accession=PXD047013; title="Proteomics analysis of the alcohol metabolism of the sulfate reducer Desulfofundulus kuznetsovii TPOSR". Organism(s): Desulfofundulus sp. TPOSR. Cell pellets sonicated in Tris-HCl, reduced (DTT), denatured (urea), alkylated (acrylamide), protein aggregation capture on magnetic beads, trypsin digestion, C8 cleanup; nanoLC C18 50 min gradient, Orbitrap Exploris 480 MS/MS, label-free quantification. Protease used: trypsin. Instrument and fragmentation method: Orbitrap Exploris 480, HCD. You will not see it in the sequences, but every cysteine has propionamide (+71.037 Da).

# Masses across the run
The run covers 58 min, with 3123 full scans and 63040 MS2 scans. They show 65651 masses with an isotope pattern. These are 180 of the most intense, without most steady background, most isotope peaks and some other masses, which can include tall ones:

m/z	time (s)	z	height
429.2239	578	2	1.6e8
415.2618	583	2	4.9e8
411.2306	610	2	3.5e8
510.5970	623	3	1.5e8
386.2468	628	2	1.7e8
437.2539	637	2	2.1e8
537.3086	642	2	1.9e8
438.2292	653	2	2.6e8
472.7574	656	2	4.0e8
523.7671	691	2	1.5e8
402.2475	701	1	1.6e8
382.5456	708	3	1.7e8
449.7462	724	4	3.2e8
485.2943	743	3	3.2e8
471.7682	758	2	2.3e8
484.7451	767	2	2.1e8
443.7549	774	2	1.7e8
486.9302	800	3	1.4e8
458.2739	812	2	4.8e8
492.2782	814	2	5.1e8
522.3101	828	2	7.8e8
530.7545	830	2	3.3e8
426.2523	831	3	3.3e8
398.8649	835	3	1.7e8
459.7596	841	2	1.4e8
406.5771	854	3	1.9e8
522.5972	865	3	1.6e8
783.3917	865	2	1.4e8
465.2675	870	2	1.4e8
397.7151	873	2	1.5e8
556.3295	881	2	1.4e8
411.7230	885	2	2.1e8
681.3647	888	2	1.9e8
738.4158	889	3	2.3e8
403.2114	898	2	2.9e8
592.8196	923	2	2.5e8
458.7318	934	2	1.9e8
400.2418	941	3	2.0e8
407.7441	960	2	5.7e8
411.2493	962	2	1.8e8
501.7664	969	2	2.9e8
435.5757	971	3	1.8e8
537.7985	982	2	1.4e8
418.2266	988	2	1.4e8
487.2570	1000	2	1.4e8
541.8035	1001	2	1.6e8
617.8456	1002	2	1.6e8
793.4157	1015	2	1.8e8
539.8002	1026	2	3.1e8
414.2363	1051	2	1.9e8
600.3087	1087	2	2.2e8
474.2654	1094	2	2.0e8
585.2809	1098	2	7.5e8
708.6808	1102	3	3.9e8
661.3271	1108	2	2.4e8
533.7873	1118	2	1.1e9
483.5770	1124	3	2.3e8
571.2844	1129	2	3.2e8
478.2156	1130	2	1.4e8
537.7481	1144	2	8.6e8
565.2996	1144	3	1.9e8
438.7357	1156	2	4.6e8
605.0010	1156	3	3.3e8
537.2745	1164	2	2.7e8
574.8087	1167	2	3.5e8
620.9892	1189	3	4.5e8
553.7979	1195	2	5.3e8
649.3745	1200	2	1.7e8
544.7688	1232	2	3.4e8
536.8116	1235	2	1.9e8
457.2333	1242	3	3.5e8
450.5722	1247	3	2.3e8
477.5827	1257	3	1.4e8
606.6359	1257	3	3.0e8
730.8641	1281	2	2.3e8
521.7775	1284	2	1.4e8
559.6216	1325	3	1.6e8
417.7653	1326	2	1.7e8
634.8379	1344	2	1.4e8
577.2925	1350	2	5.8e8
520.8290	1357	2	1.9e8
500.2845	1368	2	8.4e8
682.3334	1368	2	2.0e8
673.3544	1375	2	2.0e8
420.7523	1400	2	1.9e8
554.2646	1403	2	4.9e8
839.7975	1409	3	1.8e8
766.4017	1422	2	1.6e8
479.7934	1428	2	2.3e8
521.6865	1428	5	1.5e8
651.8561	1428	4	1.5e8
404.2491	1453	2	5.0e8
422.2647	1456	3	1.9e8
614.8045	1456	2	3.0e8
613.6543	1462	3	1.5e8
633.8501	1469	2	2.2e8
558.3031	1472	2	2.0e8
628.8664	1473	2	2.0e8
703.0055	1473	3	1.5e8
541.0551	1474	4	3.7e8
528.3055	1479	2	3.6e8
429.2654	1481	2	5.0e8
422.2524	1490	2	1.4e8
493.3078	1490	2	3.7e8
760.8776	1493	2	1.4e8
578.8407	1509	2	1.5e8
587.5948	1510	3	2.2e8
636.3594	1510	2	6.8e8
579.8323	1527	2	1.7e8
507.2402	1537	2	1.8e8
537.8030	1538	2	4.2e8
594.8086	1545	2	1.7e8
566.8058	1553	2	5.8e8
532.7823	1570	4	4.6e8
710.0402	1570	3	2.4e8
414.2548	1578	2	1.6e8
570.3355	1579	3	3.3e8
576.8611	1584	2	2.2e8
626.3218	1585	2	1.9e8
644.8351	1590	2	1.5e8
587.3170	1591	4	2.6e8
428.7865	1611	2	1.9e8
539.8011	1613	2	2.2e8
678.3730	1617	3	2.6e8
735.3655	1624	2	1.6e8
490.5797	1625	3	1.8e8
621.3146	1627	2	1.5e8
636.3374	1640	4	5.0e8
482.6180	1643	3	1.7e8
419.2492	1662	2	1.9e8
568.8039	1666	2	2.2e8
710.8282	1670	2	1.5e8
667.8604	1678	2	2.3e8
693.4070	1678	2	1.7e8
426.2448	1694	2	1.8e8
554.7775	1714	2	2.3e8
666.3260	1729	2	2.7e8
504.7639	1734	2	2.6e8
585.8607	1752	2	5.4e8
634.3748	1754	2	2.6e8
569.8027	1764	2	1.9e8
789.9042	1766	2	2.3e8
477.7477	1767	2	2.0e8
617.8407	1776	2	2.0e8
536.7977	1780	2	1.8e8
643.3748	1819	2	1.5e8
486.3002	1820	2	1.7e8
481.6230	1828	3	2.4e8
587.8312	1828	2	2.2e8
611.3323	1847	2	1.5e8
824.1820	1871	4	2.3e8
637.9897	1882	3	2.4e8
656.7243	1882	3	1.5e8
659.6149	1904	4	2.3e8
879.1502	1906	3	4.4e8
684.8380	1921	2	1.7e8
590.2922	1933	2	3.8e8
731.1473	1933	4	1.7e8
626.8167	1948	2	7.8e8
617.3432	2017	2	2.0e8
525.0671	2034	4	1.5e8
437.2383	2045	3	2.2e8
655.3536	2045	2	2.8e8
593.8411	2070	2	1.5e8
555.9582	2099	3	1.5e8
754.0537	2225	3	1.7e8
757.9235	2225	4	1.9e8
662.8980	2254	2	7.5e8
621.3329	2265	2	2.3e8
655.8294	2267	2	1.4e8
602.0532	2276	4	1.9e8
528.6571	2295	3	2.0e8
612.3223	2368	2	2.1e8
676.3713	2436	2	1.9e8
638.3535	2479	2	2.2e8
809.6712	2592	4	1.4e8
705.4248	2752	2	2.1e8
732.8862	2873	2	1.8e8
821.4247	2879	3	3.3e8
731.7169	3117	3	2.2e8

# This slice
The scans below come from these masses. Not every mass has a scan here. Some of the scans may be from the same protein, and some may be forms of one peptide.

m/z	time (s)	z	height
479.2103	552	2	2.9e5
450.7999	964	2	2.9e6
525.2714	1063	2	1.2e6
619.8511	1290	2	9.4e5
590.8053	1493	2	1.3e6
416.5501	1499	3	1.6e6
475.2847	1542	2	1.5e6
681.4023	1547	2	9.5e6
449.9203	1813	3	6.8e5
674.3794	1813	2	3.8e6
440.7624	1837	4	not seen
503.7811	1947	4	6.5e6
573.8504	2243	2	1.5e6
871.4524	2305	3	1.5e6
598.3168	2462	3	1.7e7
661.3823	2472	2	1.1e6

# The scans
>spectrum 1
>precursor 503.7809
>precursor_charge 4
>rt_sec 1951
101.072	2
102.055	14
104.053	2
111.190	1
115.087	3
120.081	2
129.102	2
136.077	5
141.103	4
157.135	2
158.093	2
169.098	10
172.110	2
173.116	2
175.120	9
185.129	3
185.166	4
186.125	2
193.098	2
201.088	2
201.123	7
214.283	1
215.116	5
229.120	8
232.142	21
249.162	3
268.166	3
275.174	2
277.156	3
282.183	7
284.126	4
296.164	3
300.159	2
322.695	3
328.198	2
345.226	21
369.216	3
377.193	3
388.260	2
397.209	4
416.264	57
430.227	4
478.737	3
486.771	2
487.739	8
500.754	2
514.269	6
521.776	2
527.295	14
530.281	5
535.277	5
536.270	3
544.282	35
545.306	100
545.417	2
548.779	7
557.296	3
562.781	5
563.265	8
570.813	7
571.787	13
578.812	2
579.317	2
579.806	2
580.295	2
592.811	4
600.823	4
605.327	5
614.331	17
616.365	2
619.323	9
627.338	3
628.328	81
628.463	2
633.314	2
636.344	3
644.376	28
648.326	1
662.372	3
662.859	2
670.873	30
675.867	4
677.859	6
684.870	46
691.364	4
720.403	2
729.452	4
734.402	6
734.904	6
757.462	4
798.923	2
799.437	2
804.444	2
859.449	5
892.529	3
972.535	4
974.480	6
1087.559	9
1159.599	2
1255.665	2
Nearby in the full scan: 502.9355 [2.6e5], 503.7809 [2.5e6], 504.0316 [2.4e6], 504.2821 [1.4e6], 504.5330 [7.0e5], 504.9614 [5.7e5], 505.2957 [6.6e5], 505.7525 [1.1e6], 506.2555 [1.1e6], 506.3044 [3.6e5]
What each peak is: [(175.120, "y1 +R"), (232.142, "y2 +G"), (345.226, "y3 +I"), (173.116, "y3++"), (416.264, "y4 +A"), (545.306, "y5 +E"), (644.376, "y6 +V"), (322.695, "y6++"), (757.462, "y7 +L"), (377.193, "b3 +GYR"), (563.265, "b5 +GE"), (691.364, "b6 +K"), (859.449, "b8 +PA"), (430.227, "b8++"), (974.480, "b9 +D"), (487.739, "b9++"), (1087.559, "b10 +L"), (544.282, "b10++"), (592.811, "b11++ +P"), (1255.665, "b12 +A"), (628.328, "b12++"), (684.870, "b13++ +L"), (734.402, "b14++ +V"), (798.923, "b15++ +E"), (158.093, "y1-NH3"), (215.116, "y2-NH3"), (328.198, "y3-NH3"), (527.295, "y5-H2O"), (478.737, "b9-H2O++"), (535.277, "b10-H2O++"), (619.323, "b12-H2O++"), (675.867, "b13-H2O++"), (193.098, "a2"), (141.103, "internal-PA-CO"), (157.135, "internal-AL-CO"), (169.098, "internal-PA"), (185.129, "internal-AL"), (201.088, "internal-EA"), (201.123, "internal-DL-CO"), (229.120, "internal-DL"), (282.183, "internal-LPA"), (284.126, "internal-PAD"), (300.159, "internal-ADL"), (397.209, "internal-PADL"), (102.055, "E immonium"), (136.077, "Y immonium"), (734.904, "b14++ 13C")]
Peptide: GYRGEKPADLPALVEAIGR, confident, 99%
Protein: Acetyltransferase (SAMN02745219_01243, A0A1M6ELP2, Desulfofundulus thermosubterraneus)

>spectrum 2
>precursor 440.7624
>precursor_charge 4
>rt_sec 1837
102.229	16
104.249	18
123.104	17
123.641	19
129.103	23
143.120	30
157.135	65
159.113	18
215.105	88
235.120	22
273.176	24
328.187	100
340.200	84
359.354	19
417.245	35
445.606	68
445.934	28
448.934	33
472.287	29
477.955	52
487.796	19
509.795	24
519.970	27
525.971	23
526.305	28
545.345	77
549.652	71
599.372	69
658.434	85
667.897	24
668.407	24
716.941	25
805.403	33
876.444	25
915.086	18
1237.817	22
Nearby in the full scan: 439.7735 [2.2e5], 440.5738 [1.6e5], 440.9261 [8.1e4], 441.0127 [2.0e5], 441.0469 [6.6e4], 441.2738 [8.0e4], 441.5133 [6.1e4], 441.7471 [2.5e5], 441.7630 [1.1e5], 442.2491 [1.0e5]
What each peak is: [(417.245, "y3 +LER"), (545.345, "y4 +K"), (273.176, "y4++"), (658.434, "y5 +L"), (599.372, "y11++"), (667.897, "y12++ +H"), (445.606, "y12+++"), (477.955, "y13+++ +P"), (525.971, "y15+++ +GS"), (549.652, "y16+++ +A"), (157.135, "a2"), (235.120, "internal-PH"), (526.305, "y15+++ 13C")]
Peptide: LAGSPHGLANALLKLER, confident, 99%
Protein: Protease HtpX homolog (htpX, A0A1M6MHD0, Desulfofundulus thermosubterraneus)

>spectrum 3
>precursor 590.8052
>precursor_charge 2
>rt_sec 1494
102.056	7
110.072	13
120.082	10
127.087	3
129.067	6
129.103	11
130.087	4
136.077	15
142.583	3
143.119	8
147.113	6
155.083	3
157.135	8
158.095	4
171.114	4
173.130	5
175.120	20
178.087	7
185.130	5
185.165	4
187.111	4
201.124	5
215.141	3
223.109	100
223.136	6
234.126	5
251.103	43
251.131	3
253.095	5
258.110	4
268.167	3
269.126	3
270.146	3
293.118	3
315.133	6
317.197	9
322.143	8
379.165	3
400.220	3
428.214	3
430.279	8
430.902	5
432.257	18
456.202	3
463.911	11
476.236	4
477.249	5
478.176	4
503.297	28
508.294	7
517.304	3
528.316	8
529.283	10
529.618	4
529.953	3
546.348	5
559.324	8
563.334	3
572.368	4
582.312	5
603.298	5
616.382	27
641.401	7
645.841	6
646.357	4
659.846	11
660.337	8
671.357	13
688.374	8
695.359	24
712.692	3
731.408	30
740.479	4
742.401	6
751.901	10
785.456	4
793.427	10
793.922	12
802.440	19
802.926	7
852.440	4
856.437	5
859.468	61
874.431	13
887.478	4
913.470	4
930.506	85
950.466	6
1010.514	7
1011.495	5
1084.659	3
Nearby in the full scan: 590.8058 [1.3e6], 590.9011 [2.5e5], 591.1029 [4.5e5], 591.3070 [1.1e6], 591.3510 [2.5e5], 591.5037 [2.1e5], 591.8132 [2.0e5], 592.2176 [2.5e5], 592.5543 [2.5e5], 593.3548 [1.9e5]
What each peak is: [(175.120, "y1 +R"), (432.257, "y4 +GSL"), (503.297, "y5 +A"), (616.382, "y6 +L"), (731.408, "y7 +D"), (802.440, "y8 +A"), (859.468, "y9 +G"), (930.506, "y10 +A"), (251.103, "b2 +SY"), (322.143, "b3 +A"), (379.165, "b4 +G"), (158.095, "y1-NH3"), (913.470, "y10-NH3"), (223.109, "a2"), (129.067, "internal-AG"), (157.135, "internal-LA-CO"), (173.130, "internal-SL-CO"), (185.130, "internal-LA"), (201.124, "internal-SL"), (315.133, "internal-AGAD"), (136.077, "Y immonium")]
Peptide: SYAGADLAGSLR, confident, 99%
Protein: Methyl-viologen-reducing hydrogenase, delta subunit (SAMN02745219_00972, A0A1M6DMM7, Desulfofundulus thermosubterraneus)

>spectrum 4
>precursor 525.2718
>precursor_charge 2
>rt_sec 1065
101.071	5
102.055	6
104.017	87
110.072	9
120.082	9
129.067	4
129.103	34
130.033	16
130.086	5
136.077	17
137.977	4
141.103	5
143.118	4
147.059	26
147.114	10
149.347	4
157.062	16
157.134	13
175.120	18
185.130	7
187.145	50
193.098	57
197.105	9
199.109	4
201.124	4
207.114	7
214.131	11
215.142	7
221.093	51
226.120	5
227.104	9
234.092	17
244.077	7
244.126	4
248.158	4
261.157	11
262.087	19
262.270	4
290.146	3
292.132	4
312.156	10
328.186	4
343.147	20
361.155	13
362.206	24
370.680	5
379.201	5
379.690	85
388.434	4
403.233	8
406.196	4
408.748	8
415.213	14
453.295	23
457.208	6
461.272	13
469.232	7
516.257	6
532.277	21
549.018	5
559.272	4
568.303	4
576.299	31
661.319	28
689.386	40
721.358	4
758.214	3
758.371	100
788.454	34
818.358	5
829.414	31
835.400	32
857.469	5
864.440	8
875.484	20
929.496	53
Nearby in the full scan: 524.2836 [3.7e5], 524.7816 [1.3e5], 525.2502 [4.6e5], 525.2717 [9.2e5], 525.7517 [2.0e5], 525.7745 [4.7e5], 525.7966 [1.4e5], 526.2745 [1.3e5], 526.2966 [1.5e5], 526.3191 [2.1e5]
What each peak is: [(147.114, "y1 +K"), (261.157, "y2 +N"), (362.206, "y3 +T"), (461.272, "y4 +V"), (576.299, "y5 +D"), (689.386, "y6 +I"), (788.454, "y7 +V"), (875.484, "y8 +S"), (262.087, "b2 +CS"), (361.155, "b3 +V"), (129.103, "y1-H2O"), (130.086, "y1-NH3"), (559.272, "y5-NH3"), (857.469, "y8-H2O"), (244.077, "b2-H2O"), (343.147, "b3-H2O"), (147.059, "a1"), (234.092, "a2"), (328.186, "internal-VID")]
Peptide: CSVIDVTNK, confident, 99%
Protein: Putative pyruvate, phosphate dikinase regulatory protein (SAMN02745219_00018, A0A1M6A5T5, Desulfofundulus thermosubterraneus)
Likely also present: GYAPEEIDR (2+, m/z 525.25): y1 175.120, b2 221.093, y2 290.146, b3 292.132, y3 403.233, y4 532.277, y5 661.319, y6 758.371, y7 829.414

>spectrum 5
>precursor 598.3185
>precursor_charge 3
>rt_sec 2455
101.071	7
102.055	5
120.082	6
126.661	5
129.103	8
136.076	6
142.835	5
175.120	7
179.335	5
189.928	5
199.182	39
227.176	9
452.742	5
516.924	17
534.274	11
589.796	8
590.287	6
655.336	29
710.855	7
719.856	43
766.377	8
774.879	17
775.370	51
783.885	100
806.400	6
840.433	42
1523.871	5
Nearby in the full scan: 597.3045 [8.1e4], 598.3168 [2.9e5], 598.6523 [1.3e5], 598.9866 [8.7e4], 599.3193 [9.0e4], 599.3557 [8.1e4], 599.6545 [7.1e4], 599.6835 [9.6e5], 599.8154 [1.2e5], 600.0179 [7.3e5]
What each peak is: [(175.120, "y1 +R"), (452.742, "y7++"), (534.274, "y8++ +Y"), (655.336, "y10++ +LE"), (719.856, "y11++ +E"), (783.885, "y12++ +Q"), (840.433, "y13++ +L"), (227.176, "b2 +IL"), (589.796, "y9-H2O++"), (590.287, "y9-NH3++"), (710.855, "y11-H2O++"), (774.879, "y12-H2O++"), (775.370, "y12-NH3++"), (199.182, "a2"), (101.071, "Q immonium"), (102.055, "E immonium"), (136.076, "Y immonium")]
Peptide: ILQELEYAEEIMRR, confident, 99%
Protein: Putative pyruvate, phosphate dikinase regulatory protein (SAMN02745219_00018, A0A1M6A5T5, Desulfofundulus thermosubterraneus)

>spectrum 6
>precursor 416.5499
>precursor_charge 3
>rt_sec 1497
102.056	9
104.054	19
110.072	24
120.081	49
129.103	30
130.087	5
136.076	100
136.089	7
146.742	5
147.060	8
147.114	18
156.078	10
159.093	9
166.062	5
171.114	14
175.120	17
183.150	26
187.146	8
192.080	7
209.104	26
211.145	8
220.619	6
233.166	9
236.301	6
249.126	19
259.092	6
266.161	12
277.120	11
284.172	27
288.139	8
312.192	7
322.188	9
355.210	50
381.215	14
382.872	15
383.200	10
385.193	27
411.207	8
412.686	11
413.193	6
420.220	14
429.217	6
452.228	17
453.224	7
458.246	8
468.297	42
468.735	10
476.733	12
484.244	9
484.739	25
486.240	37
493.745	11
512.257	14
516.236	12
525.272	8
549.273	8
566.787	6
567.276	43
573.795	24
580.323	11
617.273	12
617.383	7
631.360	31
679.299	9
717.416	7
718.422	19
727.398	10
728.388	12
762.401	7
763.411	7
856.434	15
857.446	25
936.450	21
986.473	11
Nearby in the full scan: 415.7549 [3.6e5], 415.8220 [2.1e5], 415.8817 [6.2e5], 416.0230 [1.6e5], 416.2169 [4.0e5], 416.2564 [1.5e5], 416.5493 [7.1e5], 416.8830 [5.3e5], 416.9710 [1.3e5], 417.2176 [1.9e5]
What each peak is: [(147.114, "y1 +K"), (284.172, "y2 +H"), (355.210, "y3 +A"), (468.297, "y4 +L"), (631.360, "y5 +Y"), (762.401, "y6 +M"), (936.450, "y7 +C"), (525.272, "y8++ +L"), (573.795, "y9++ +P"), (312.192, "b3 +TPL"), (486.240, "b4 +C"), (617.273, "b5 +M"), (129.103, "y1-H2O"), (130.087, "y1-NH3"), (266.161, "y2-H2O"), (171.114, "a2"), (458.246, "a4"), (322.188, "internal-LAH"), (385.193, "internal-PLC"), (516.236, "internal-PLCM"), (679.299, "internal-PLCMY"), (104.054, "M immonium"), (110.072, "H immonium"), (136.076, "Y immonium")]
Peptide: TPLCMYLAHK, confident, 99%
Protein: Putative pyruvate, phosphate dikinase regulatory protein (SAMN02745219_00018, A0A1M6A5T5, Desulfofundulus thermosubterraneus)

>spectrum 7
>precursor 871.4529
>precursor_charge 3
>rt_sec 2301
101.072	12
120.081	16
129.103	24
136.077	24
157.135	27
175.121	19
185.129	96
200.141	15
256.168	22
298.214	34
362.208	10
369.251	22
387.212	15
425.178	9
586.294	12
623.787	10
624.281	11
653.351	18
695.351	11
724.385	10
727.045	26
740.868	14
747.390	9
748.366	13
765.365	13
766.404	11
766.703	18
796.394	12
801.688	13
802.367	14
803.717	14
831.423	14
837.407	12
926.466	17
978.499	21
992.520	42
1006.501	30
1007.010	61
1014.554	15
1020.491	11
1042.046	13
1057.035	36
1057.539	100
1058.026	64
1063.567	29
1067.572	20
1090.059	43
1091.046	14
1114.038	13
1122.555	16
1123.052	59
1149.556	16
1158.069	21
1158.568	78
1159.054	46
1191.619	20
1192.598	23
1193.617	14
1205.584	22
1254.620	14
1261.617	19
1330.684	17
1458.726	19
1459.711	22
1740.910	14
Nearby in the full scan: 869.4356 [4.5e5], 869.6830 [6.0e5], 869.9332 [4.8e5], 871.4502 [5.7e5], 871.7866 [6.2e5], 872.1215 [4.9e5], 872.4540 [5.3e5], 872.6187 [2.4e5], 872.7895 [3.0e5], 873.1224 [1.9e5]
What each peak is: [(175.121, "y1 +R"), (653.351, "y5"), (992.520, "y8 +PEL"), (1063.567, "y9 +A"), (1192.598, "y10 +E"), (1458.726, "y12 +EH"), (765.365, "y13++ +A"), (1006.501, "y18++"), (1057.035, "y19++ +T"), (1122.555, "y20++ +M"), (1158.069, "y21++ +A"), (185.129, "b2 +IA"), (298.214, "b3 +I"), (369.251, "b4 +A"), (1114.038, "y20-NH3++"), (1149.556, "y21-NH3++"), (1205.584, "y22-H2O++"), (157.135, "a2"), (256.168, "internal-AIA"), (101.072, "Q immonium"), (136.077, "Y immonium"), (1007.010, "y18++ 13C")]
Peptide: IAIAMTGSQPLAEHEAPELYAMIR, confident, 99%
Protein: Protease HtpX homolog (htpX, A0A1M6MHD0, Desulfofundulus thermosubterraneus)

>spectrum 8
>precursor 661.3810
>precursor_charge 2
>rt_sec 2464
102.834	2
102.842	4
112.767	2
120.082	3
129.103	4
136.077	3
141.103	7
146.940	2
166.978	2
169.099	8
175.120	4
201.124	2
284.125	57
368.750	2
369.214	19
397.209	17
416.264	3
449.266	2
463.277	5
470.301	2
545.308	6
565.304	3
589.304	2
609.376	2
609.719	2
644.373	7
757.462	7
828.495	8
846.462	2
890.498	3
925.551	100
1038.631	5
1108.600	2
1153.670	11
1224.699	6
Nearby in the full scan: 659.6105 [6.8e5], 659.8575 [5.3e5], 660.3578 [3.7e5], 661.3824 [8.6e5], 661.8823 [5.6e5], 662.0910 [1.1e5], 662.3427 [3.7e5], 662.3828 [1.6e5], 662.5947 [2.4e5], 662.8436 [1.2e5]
Compared with scan 1, this peptide measures about 690.35 Da lighter. Recurring here: scan 1's y1, y4, y5, y6 and y7. Shifted by that mass: scan 1's b8 to 169.099 (b2 here), b9 to 284.125 (b3 here), b10 to 397.209 (b4 here).
What each peak is: [(175.120, "y1 +R"), (416.264, "y4 +AIG"), (545.308, "y5 +E"), (644.373, "y6 +V"), (757.462, "y7 +L"), (828.495, "y8 +A"), (925.551, "y9 +P"), (463.277, "y9++"), (1038.631, "y10 +L"), (1153.670, "y11 +D"), (1224.699, "y12 +A"), (169.099, "b2 +PA"), (284.125, "b3 +D"), (397.209, "b4 +L"), (565.304, "b6 +PA"), (141.103, "a2"), (369.214, "a4")]
Peptide: PADLPALVEAIGR, confident, 99%
Protein: Acetyltransferase (SAMN02745219_01243, A0A1M6ELP2, Desulfofundulus thermosubterraneus)

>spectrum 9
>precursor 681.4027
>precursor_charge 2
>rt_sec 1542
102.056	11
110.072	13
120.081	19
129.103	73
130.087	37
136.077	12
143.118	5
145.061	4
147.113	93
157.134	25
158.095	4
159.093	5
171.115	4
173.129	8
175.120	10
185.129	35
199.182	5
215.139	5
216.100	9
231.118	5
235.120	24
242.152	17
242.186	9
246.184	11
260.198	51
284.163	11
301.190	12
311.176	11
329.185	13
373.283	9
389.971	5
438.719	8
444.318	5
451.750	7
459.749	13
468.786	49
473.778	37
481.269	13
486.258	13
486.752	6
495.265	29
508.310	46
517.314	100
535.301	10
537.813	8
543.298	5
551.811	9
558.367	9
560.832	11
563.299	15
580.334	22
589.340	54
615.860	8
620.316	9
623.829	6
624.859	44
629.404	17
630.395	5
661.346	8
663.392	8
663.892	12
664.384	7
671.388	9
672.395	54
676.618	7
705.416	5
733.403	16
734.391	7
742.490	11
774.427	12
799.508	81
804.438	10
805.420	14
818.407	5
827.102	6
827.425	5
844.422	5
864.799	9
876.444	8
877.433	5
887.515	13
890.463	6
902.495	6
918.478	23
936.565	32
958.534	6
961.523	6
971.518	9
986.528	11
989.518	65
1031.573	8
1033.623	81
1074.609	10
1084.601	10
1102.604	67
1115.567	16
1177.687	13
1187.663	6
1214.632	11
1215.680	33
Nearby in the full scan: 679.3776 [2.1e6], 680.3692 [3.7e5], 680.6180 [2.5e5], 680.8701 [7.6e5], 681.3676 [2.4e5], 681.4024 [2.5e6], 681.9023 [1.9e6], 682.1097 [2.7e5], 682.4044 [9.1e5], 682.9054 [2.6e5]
Against scan 2, the neutral mass is about 398.23 Da lighter. Shifted by that mass, divided by the ion's charge: that scan's y4 to 147.113 (y1 here), y5 to 260.198 (y2 here), y12++ to 468.786 (y9++ here).
What each peak is: [(147.113, "y1 +K"), (260.198, "y2 +L"), (373.283, "y3 +L"), (444.318, "y4 +A"), (558.367, "y5 +N"), (629.404, "y6 +A"), (742.490, "y7 +L"), (799.508, "y8 +G"), (936.565, "y9 +H"), (468.786, "y9++"), (1033.623, "y10 +P"), (517.314, "y10++"), (560.832, "y11++ +S"), (1177.687, "y12 +G"), (589.340, "y12++"), (624.859, "y13++ +A"), (185.129, "b2 +LA"), (242.152, "b3 +G"), (329.185, "b4 +S"), (563.299, "b6 +PH"), (620.316, "b7 +G"), (733.403, "b8 +L"), (804.438, "b9 +A"), (918.478, "b10 +N"), (459.749, "b10++"), (989.518, "b11 +A"), (495.265, "b11++"), (1102.604, "b12 +L"), (551.811, "b12++"), (1215.680, "b13 +L"), (129.103, "y1-H2O"), (130.087, "y1-NH3"), (242.186, "y2-H2O"), (580.334, "y12-H2O++"), (615.860, "y13-H2O++"), (311.176, "b4-H2O"), (971.518, "b11-H2O"), (486.258, "b11-H2O++"), (486.752, "b11-NH3++"), (1084.601, "b12-H2O"), (543.298, "b12-NH3++"), (157.134, "a2"), (301.190, "a4"), (535.301, "a6"), (961.523, "a11"), (1074.609, "a12"), (672.395, "p-H2O++"), (143.118, "internal-GL-CO"), (145.061, "internal-GS"), (171.115, "internal-GL"), (216.100, "internal-AGS"), (235.120, "internal-PH"), (110.072, "H immonium")]
Peptide: LAGSPHGLANALLK, confident, 99%
Protein: Protease HtpX homolog (htpX, A0A1M6MHD0, Desulfofundulus thermosubterraneus)

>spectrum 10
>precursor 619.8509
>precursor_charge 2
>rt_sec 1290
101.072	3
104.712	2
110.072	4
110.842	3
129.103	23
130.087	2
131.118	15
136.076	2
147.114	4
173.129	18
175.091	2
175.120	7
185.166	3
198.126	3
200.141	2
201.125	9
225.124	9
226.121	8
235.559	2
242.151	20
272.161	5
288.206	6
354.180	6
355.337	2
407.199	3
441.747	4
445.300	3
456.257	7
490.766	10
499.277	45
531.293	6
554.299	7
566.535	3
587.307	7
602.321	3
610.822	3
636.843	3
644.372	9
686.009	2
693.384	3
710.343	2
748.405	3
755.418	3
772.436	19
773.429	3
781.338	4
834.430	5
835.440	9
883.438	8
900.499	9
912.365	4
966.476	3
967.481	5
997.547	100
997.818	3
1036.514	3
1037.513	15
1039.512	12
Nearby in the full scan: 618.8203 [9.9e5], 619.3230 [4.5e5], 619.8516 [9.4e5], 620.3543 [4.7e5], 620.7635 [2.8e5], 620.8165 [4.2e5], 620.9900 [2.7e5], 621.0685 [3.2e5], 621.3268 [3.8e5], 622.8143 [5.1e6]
What each peak is: [(175.120, "y1 +R"), (288.206, "y2 +I"), (531.293, "y4 +NE"), (644.372, "y5 +L"), (772.436, "y6 +Q"), (900.499, "y7 +Q"), (997.547, "y8 +P"), (499.277, "y8++"), (242.151, "b2 +IQ"), (755.418, "y6-NH3"), (441.747, "y7-H2O++"), (490.766, "y8-NH3++"), (554.299, "y9-H2O++"), (225.124, "b2-NH3"), (198.126, "internal-QP-CO"), (226.121, "internal-QP"), (354.180, "internal-QPQ"), (101.072, "Q immonium")]
Peptide: IQPQQLNEIR, confident, 99%
Protein: Putative pyruvate, phosphate dikinase regulatory protein (SAMN02745219_00018, A0A1M6A5T5, Desulfofundulus thermosubterraneus)

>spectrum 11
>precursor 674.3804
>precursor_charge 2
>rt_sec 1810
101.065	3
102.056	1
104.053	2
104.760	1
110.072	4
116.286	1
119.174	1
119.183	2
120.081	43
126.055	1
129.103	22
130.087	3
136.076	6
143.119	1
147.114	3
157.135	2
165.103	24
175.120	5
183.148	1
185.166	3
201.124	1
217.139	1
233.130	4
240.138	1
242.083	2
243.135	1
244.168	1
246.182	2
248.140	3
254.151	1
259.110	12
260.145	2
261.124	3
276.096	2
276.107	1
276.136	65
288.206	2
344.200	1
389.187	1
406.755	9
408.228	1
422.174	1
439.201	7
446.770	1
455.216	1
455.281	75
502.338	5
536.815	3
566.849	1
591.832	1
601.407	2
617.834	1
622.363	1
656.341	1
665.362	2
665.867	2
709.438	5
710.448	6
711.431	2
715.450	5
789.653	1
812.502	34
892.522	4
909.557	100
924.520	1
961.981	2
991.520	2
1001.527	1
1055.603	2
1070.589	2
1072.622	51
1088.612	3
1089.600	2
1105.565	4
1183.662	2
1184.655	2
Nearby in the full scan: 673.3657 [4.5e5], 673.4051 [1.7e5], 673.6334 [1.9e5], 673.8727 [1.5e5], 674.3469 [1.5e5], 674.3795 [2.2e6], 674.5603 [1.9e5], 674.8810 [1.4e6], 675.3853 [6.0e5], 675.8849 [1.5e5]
What each peak is: [(175.120, "y1 +R"), (288.206, "y2 +I"), (502.338, "y4 +TI"), (601.407, "y5 +V"), (715.450, "y6 +N"), (812.502, "y7 +P"), (406.755, "y7++"), (909.557, "y8 +P"), (455.281, "y8++"), (1072.622, "y9 +Y"), (536.815, "y9++"), (276.136, "b2 +FQ"), (439.201, "b3 +Y"), (892.522, "y8-NH3"), (446.770, "y8-NH3++"), (1055.603, "y9-NH3"), (1183.662, "y10-NH3"), (591.832, "y10-H2O++"), (259.110, "b2-NH3"), (422.174, "b3-NH3"), (248.140, "a2"), (665.867, "p-NH3++"), (201.124, "internal-VT"), (233.130, "internal-YP-CO"), (261.124, "internal-YP"), (389.187, "internal-QYP"), (408.228, "internal-PPNV"), (622.363, "internal-PPNVTI"), (120.081, "F immonium"), (136.076, "Y immonium"), (1184.655, "y10-NH3 13C")]
Peptide: FQYPPNVTIIR, confident, 99%
Protein: Methyl-viologen-reducing hydrogenase, delta subunit (SAMN02745219_00972, A0A1M6DMM7, Desulfofundulus thermosubterraneus)

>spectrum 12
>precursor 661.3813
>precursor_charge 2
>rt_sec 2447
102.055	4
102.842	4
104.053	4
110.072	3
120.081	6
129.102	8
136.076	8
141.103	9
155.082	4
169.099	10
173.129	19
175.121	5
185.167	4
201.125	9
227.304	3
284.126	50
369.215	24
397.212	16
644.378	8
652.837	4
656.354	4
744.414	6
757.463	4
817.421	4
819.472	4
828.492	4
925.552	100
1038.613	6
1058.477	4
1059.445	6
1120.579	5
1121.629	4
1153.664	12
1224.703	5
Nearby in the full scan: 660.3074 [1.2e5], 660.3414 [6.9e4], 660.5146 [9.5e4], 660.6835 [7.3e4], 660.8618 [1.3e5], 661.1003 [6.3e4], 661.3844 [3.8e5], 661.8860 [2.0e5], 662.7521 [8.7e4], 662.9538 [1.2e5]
The same precursor as scan 8 and at about the same time. Recurring here: that scan's b4, y1, y6, y7, y8, y9, y11 and y12.
What each peak is: [(175.121, "y1 +R"), (644.378, "y6"), (757.463, "y7 +L"), (828.492, "y8 +A"), (925.552, "y9 +P"), (1153.664, "y11 +DL"), (1224.703, "y12 +A"), (169.099, "b2 +PA"), (284.126, "b3 +D"), (397.212, "b4 +L"), (141.103, "a2"), (369.215, "a4"), (102.055, "E immonium")]
Peptide: PADLPALVEAIGR, confident, 99%
Protein: Acetyltransferase (SAMN02745219_01243, A0A1M6ELP2, Desulfofundulus thermosubterraneus)

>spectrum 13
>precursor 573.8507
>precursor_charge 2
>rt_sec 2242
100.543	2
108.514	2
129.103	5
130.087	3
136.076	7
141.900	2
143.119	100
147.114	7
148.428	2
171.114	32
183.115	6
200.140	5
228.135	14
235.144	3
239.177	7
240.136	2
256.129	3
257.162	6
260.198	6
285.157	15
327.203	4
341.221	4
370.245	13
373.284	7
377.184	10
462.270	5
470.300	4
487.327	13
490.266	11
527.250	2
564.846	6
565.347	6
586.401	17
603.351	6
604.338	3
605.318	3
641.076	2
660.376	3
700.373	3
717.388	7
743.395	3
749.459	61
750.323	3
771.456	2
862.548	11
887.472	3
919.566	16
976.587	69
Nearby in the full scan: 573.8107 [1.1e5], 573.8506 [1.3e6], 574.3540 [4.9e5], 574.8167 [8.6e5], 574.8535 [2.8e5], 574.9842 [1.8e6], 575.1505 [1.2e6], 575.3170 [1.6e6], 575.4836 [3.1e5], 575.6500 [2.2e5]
What each peak is: [(147.114, "y1 +K"), (260.198, "y2 +L"), (373.284, "y3 +L"), (487.327, "y4 +N"), (586.401, "y5 +V"), (749.459, "y6 +Y"), (862.548, "y7 +I"), (919.566, "y8 +G"), (976.587, "y9 +G"), (171.114, "b2 +GL"), (228.135, "b3 +G"), (285.157, "b4 +G"), (660.376, "b7 +IYV"), (129.103, "y1-H2O"), (130.087, "y1-NH3"), (470.300, "y4-NH3"), (143.119, "a2"), (200.140, "a3"), (257.162, "a4"), (564.846, "p-H2O++"), (327.203, "internal-VNL"), (341.221, "internal-NLL"), (377.184, "internal-YVN"), (490.266, "internal-IYVN"), (136.076, "Y immonium"), (565.347, "p-H2O++ 13C")]
Peptide: GLGGIYVNLLK, confident, 99%
Protein: Acetyltransferase (SAMN02745219_01243, A0A1M6ELP2, Desulfofundulus thermosubterraneus)

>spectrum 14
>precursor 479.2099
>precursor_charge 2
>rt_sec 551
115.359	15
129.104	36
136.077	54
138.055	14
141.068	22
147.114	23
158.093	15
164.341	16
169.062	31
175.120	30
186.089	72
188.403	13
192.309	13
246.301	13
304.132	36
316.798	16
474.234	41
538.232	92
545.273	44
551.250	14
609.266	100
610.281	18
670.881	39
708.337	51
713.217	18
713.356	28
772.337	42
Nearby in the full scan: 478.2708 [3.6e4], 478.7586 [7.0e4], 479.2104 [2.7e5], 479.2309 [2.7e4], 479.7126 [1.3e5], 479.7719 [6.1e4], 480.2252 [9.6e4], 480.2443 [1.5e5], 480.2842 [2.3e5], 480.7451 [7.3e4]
What each peak is: [(175.120, "y1 +R"), (538.232, "y4 +SM[+15.9949]E"), (609.266, "y5 +A"), (772.337, "y6 +Y"), (186.089, "b2 +AN"), (474.234, "y4-CH4SO"), (545.273, "y5-CH4SO"), (708.337, "y6-CH4SO"), (169.062, "b2-NH3"), (158.093, "a2"), (136.077, "Y immonium")]
Peptide: ANYASM[+15.9949]ER, confident, 99%
Protein: Putative pyruvate, phosphate dikinase regulatory protein (SAMN02745219_00018, A0A1M6A5T5, Desulfofundulus thermosubterraneus)

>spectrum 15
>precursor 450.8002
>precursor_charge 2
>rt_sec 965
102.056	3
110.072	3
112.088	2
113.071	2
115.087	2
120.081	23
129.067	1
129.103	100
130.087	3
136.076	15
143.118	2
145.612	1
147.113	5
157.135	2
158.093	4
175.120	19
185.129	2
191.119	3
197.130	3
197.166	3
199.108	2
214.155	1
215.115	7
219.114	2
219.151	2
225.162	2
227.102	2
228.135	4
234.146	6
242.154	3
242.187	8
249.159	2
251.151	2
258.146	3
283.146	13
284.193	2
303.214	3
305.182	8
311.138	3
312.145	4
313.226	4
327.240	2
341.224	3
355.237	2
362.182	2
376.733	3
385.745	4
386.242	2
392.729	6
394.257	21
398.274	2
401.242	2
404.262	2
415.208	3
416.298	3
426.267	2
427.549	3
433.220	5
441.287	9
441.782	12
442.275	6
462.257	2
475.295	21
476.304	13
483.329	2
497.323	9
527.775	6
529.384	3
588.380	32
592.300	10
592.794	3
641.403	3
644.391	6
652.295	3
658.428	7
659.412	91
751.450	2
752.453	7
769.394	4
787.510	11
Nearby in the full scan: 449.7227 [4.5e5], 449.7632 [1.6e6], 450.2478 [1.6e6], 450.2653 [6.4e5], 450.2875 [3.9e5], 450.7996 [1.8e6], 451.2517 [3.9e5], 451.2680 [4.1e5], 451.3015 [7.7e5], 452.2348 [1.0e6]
What each peak is: [(147.113, "y1 +K"), (234.146, "y2 +S"), (305.182, "y3 +A"), (475.295, "y5 +GL"), (588.380, "y6 +L"), (659.412, "y7 +A"), (787.510, "y8 +K"), (394.257, "y8++"), (242.187, "b2 +LK"), (313.226, "b3 +A"), (483.329, "b5 +LG"), (129.103, "y1-H2O"), (130.087, "y1-NH3"), (401.242, "y4-NH3"), (641.403, "y7-H2O"), (385.745, "y8-NH3++"), (225.162, "b2-NH3"), (355.237, "internal-ALGL")]
Peptide: LKALGLASK, confident, 99%
Protein: Putative pyruvate, phosphate dikinase regulatory protein (SAMN02745219_00018, A0A1M6A5T5, Desulfofundulus thermosubterraneus)

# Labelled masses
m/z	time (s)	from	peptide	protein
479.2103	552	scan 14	ANYASM[+15.9949]ER	Putative pyruvate, phosphate dikinase regulatory protein (A0A1M6A5T5)
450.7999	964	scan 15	LKALGLASK	Putative pyruvate, phosphate dikinase regulatory protein (A0A1M6A5T5)
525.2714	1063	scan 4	CSVIDVTNK	Putative pyruvate, phosphate dikinase regulatory protein (A0A1M6A5T5)
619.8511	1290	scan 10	IQPQQLNEIR	Putative pyruvate, phosphate dikinase regulatory protein (A0A1M6A5T5)
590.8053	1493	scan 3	SYAGADLAGSLR	Methyl-viologen-reducing hydrogenase, delta subunit (A0A1M6DMM7)
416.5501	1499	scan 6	TPLCMYLAHK	Putative pyruvate, phosphate dikinase regulatory protein (A0A1M6A5T5)
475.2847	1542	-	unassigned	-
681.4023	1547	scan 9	LAGSPHGLANALLK	htpX
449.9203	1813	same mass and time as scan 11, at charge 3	FQYPPNVTIIR	Methyl-viologen-reducing hydrogenase, delta subunit (A0A1M6DMM7)
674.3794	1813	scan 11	FQYPPNVTIIR	Methyl-viologen-reducing hydrogenase, delta subunit (A0A1M6DMM7)
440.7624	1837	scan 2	LAGSPHGLANALLKLER	htpX
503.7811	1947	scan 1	GYRGEKPADLPALVEAIGR	Acetyltransferase (A0A1M6ELP2)
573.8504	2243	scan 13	GLGGIYVNLLK	Acetyltransferase (A0A1M6ELP2)
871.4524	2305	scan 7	IAIAMTGSQPLAEHEAPELYAMIR	htpX
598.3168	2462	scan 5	ILQELEYAEEIMRR	Putative pyruvate, phosphate dikinase regulatory protein (A0A1M6A5T5)
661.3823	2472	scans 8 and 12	PADLPALVEAIGR	Acetyltransferase (A0A1M6ELP2)

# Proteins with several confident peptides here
- Scans 1, 8, 12 and 13: 3 peptides of Acetyltransferase (SAMN02745219_01243, A0A1M6ELP2, Desulfofundulus thermosubterraneus). These scans cover residues 577-587 and 617-635 of its 671 residues.
- Scans 2, 7 and 9: 3 peptides of Protease HtpX homolog (htpX, A0A1M6MHD0, Desulfofundulus thermosubterraneus). These scans cover residues 51-74 and 217-233 of its 281 residues.
- Scans 3 and 11: 2 peptides of Methyl-viologen-reducing hydrogenase, delta subunit (SAMN02745219_00972, A0A1M6DMM7, Desulfofundulus thermosubterraneus). These scans cover residues 20-42 of its 69 residues.
- Scans 4, 5, 6, 10, 14 and 15: 6 peptides of Putative pyruvate, phosphate dikinase regulatory protein (SAMN02745219_00018, A0A1M6A5T5, Desulfofundulus thermosubterraneus). These scans cover residues 174-183, 215-224, 228-258 and 261-269 of its 290 residues.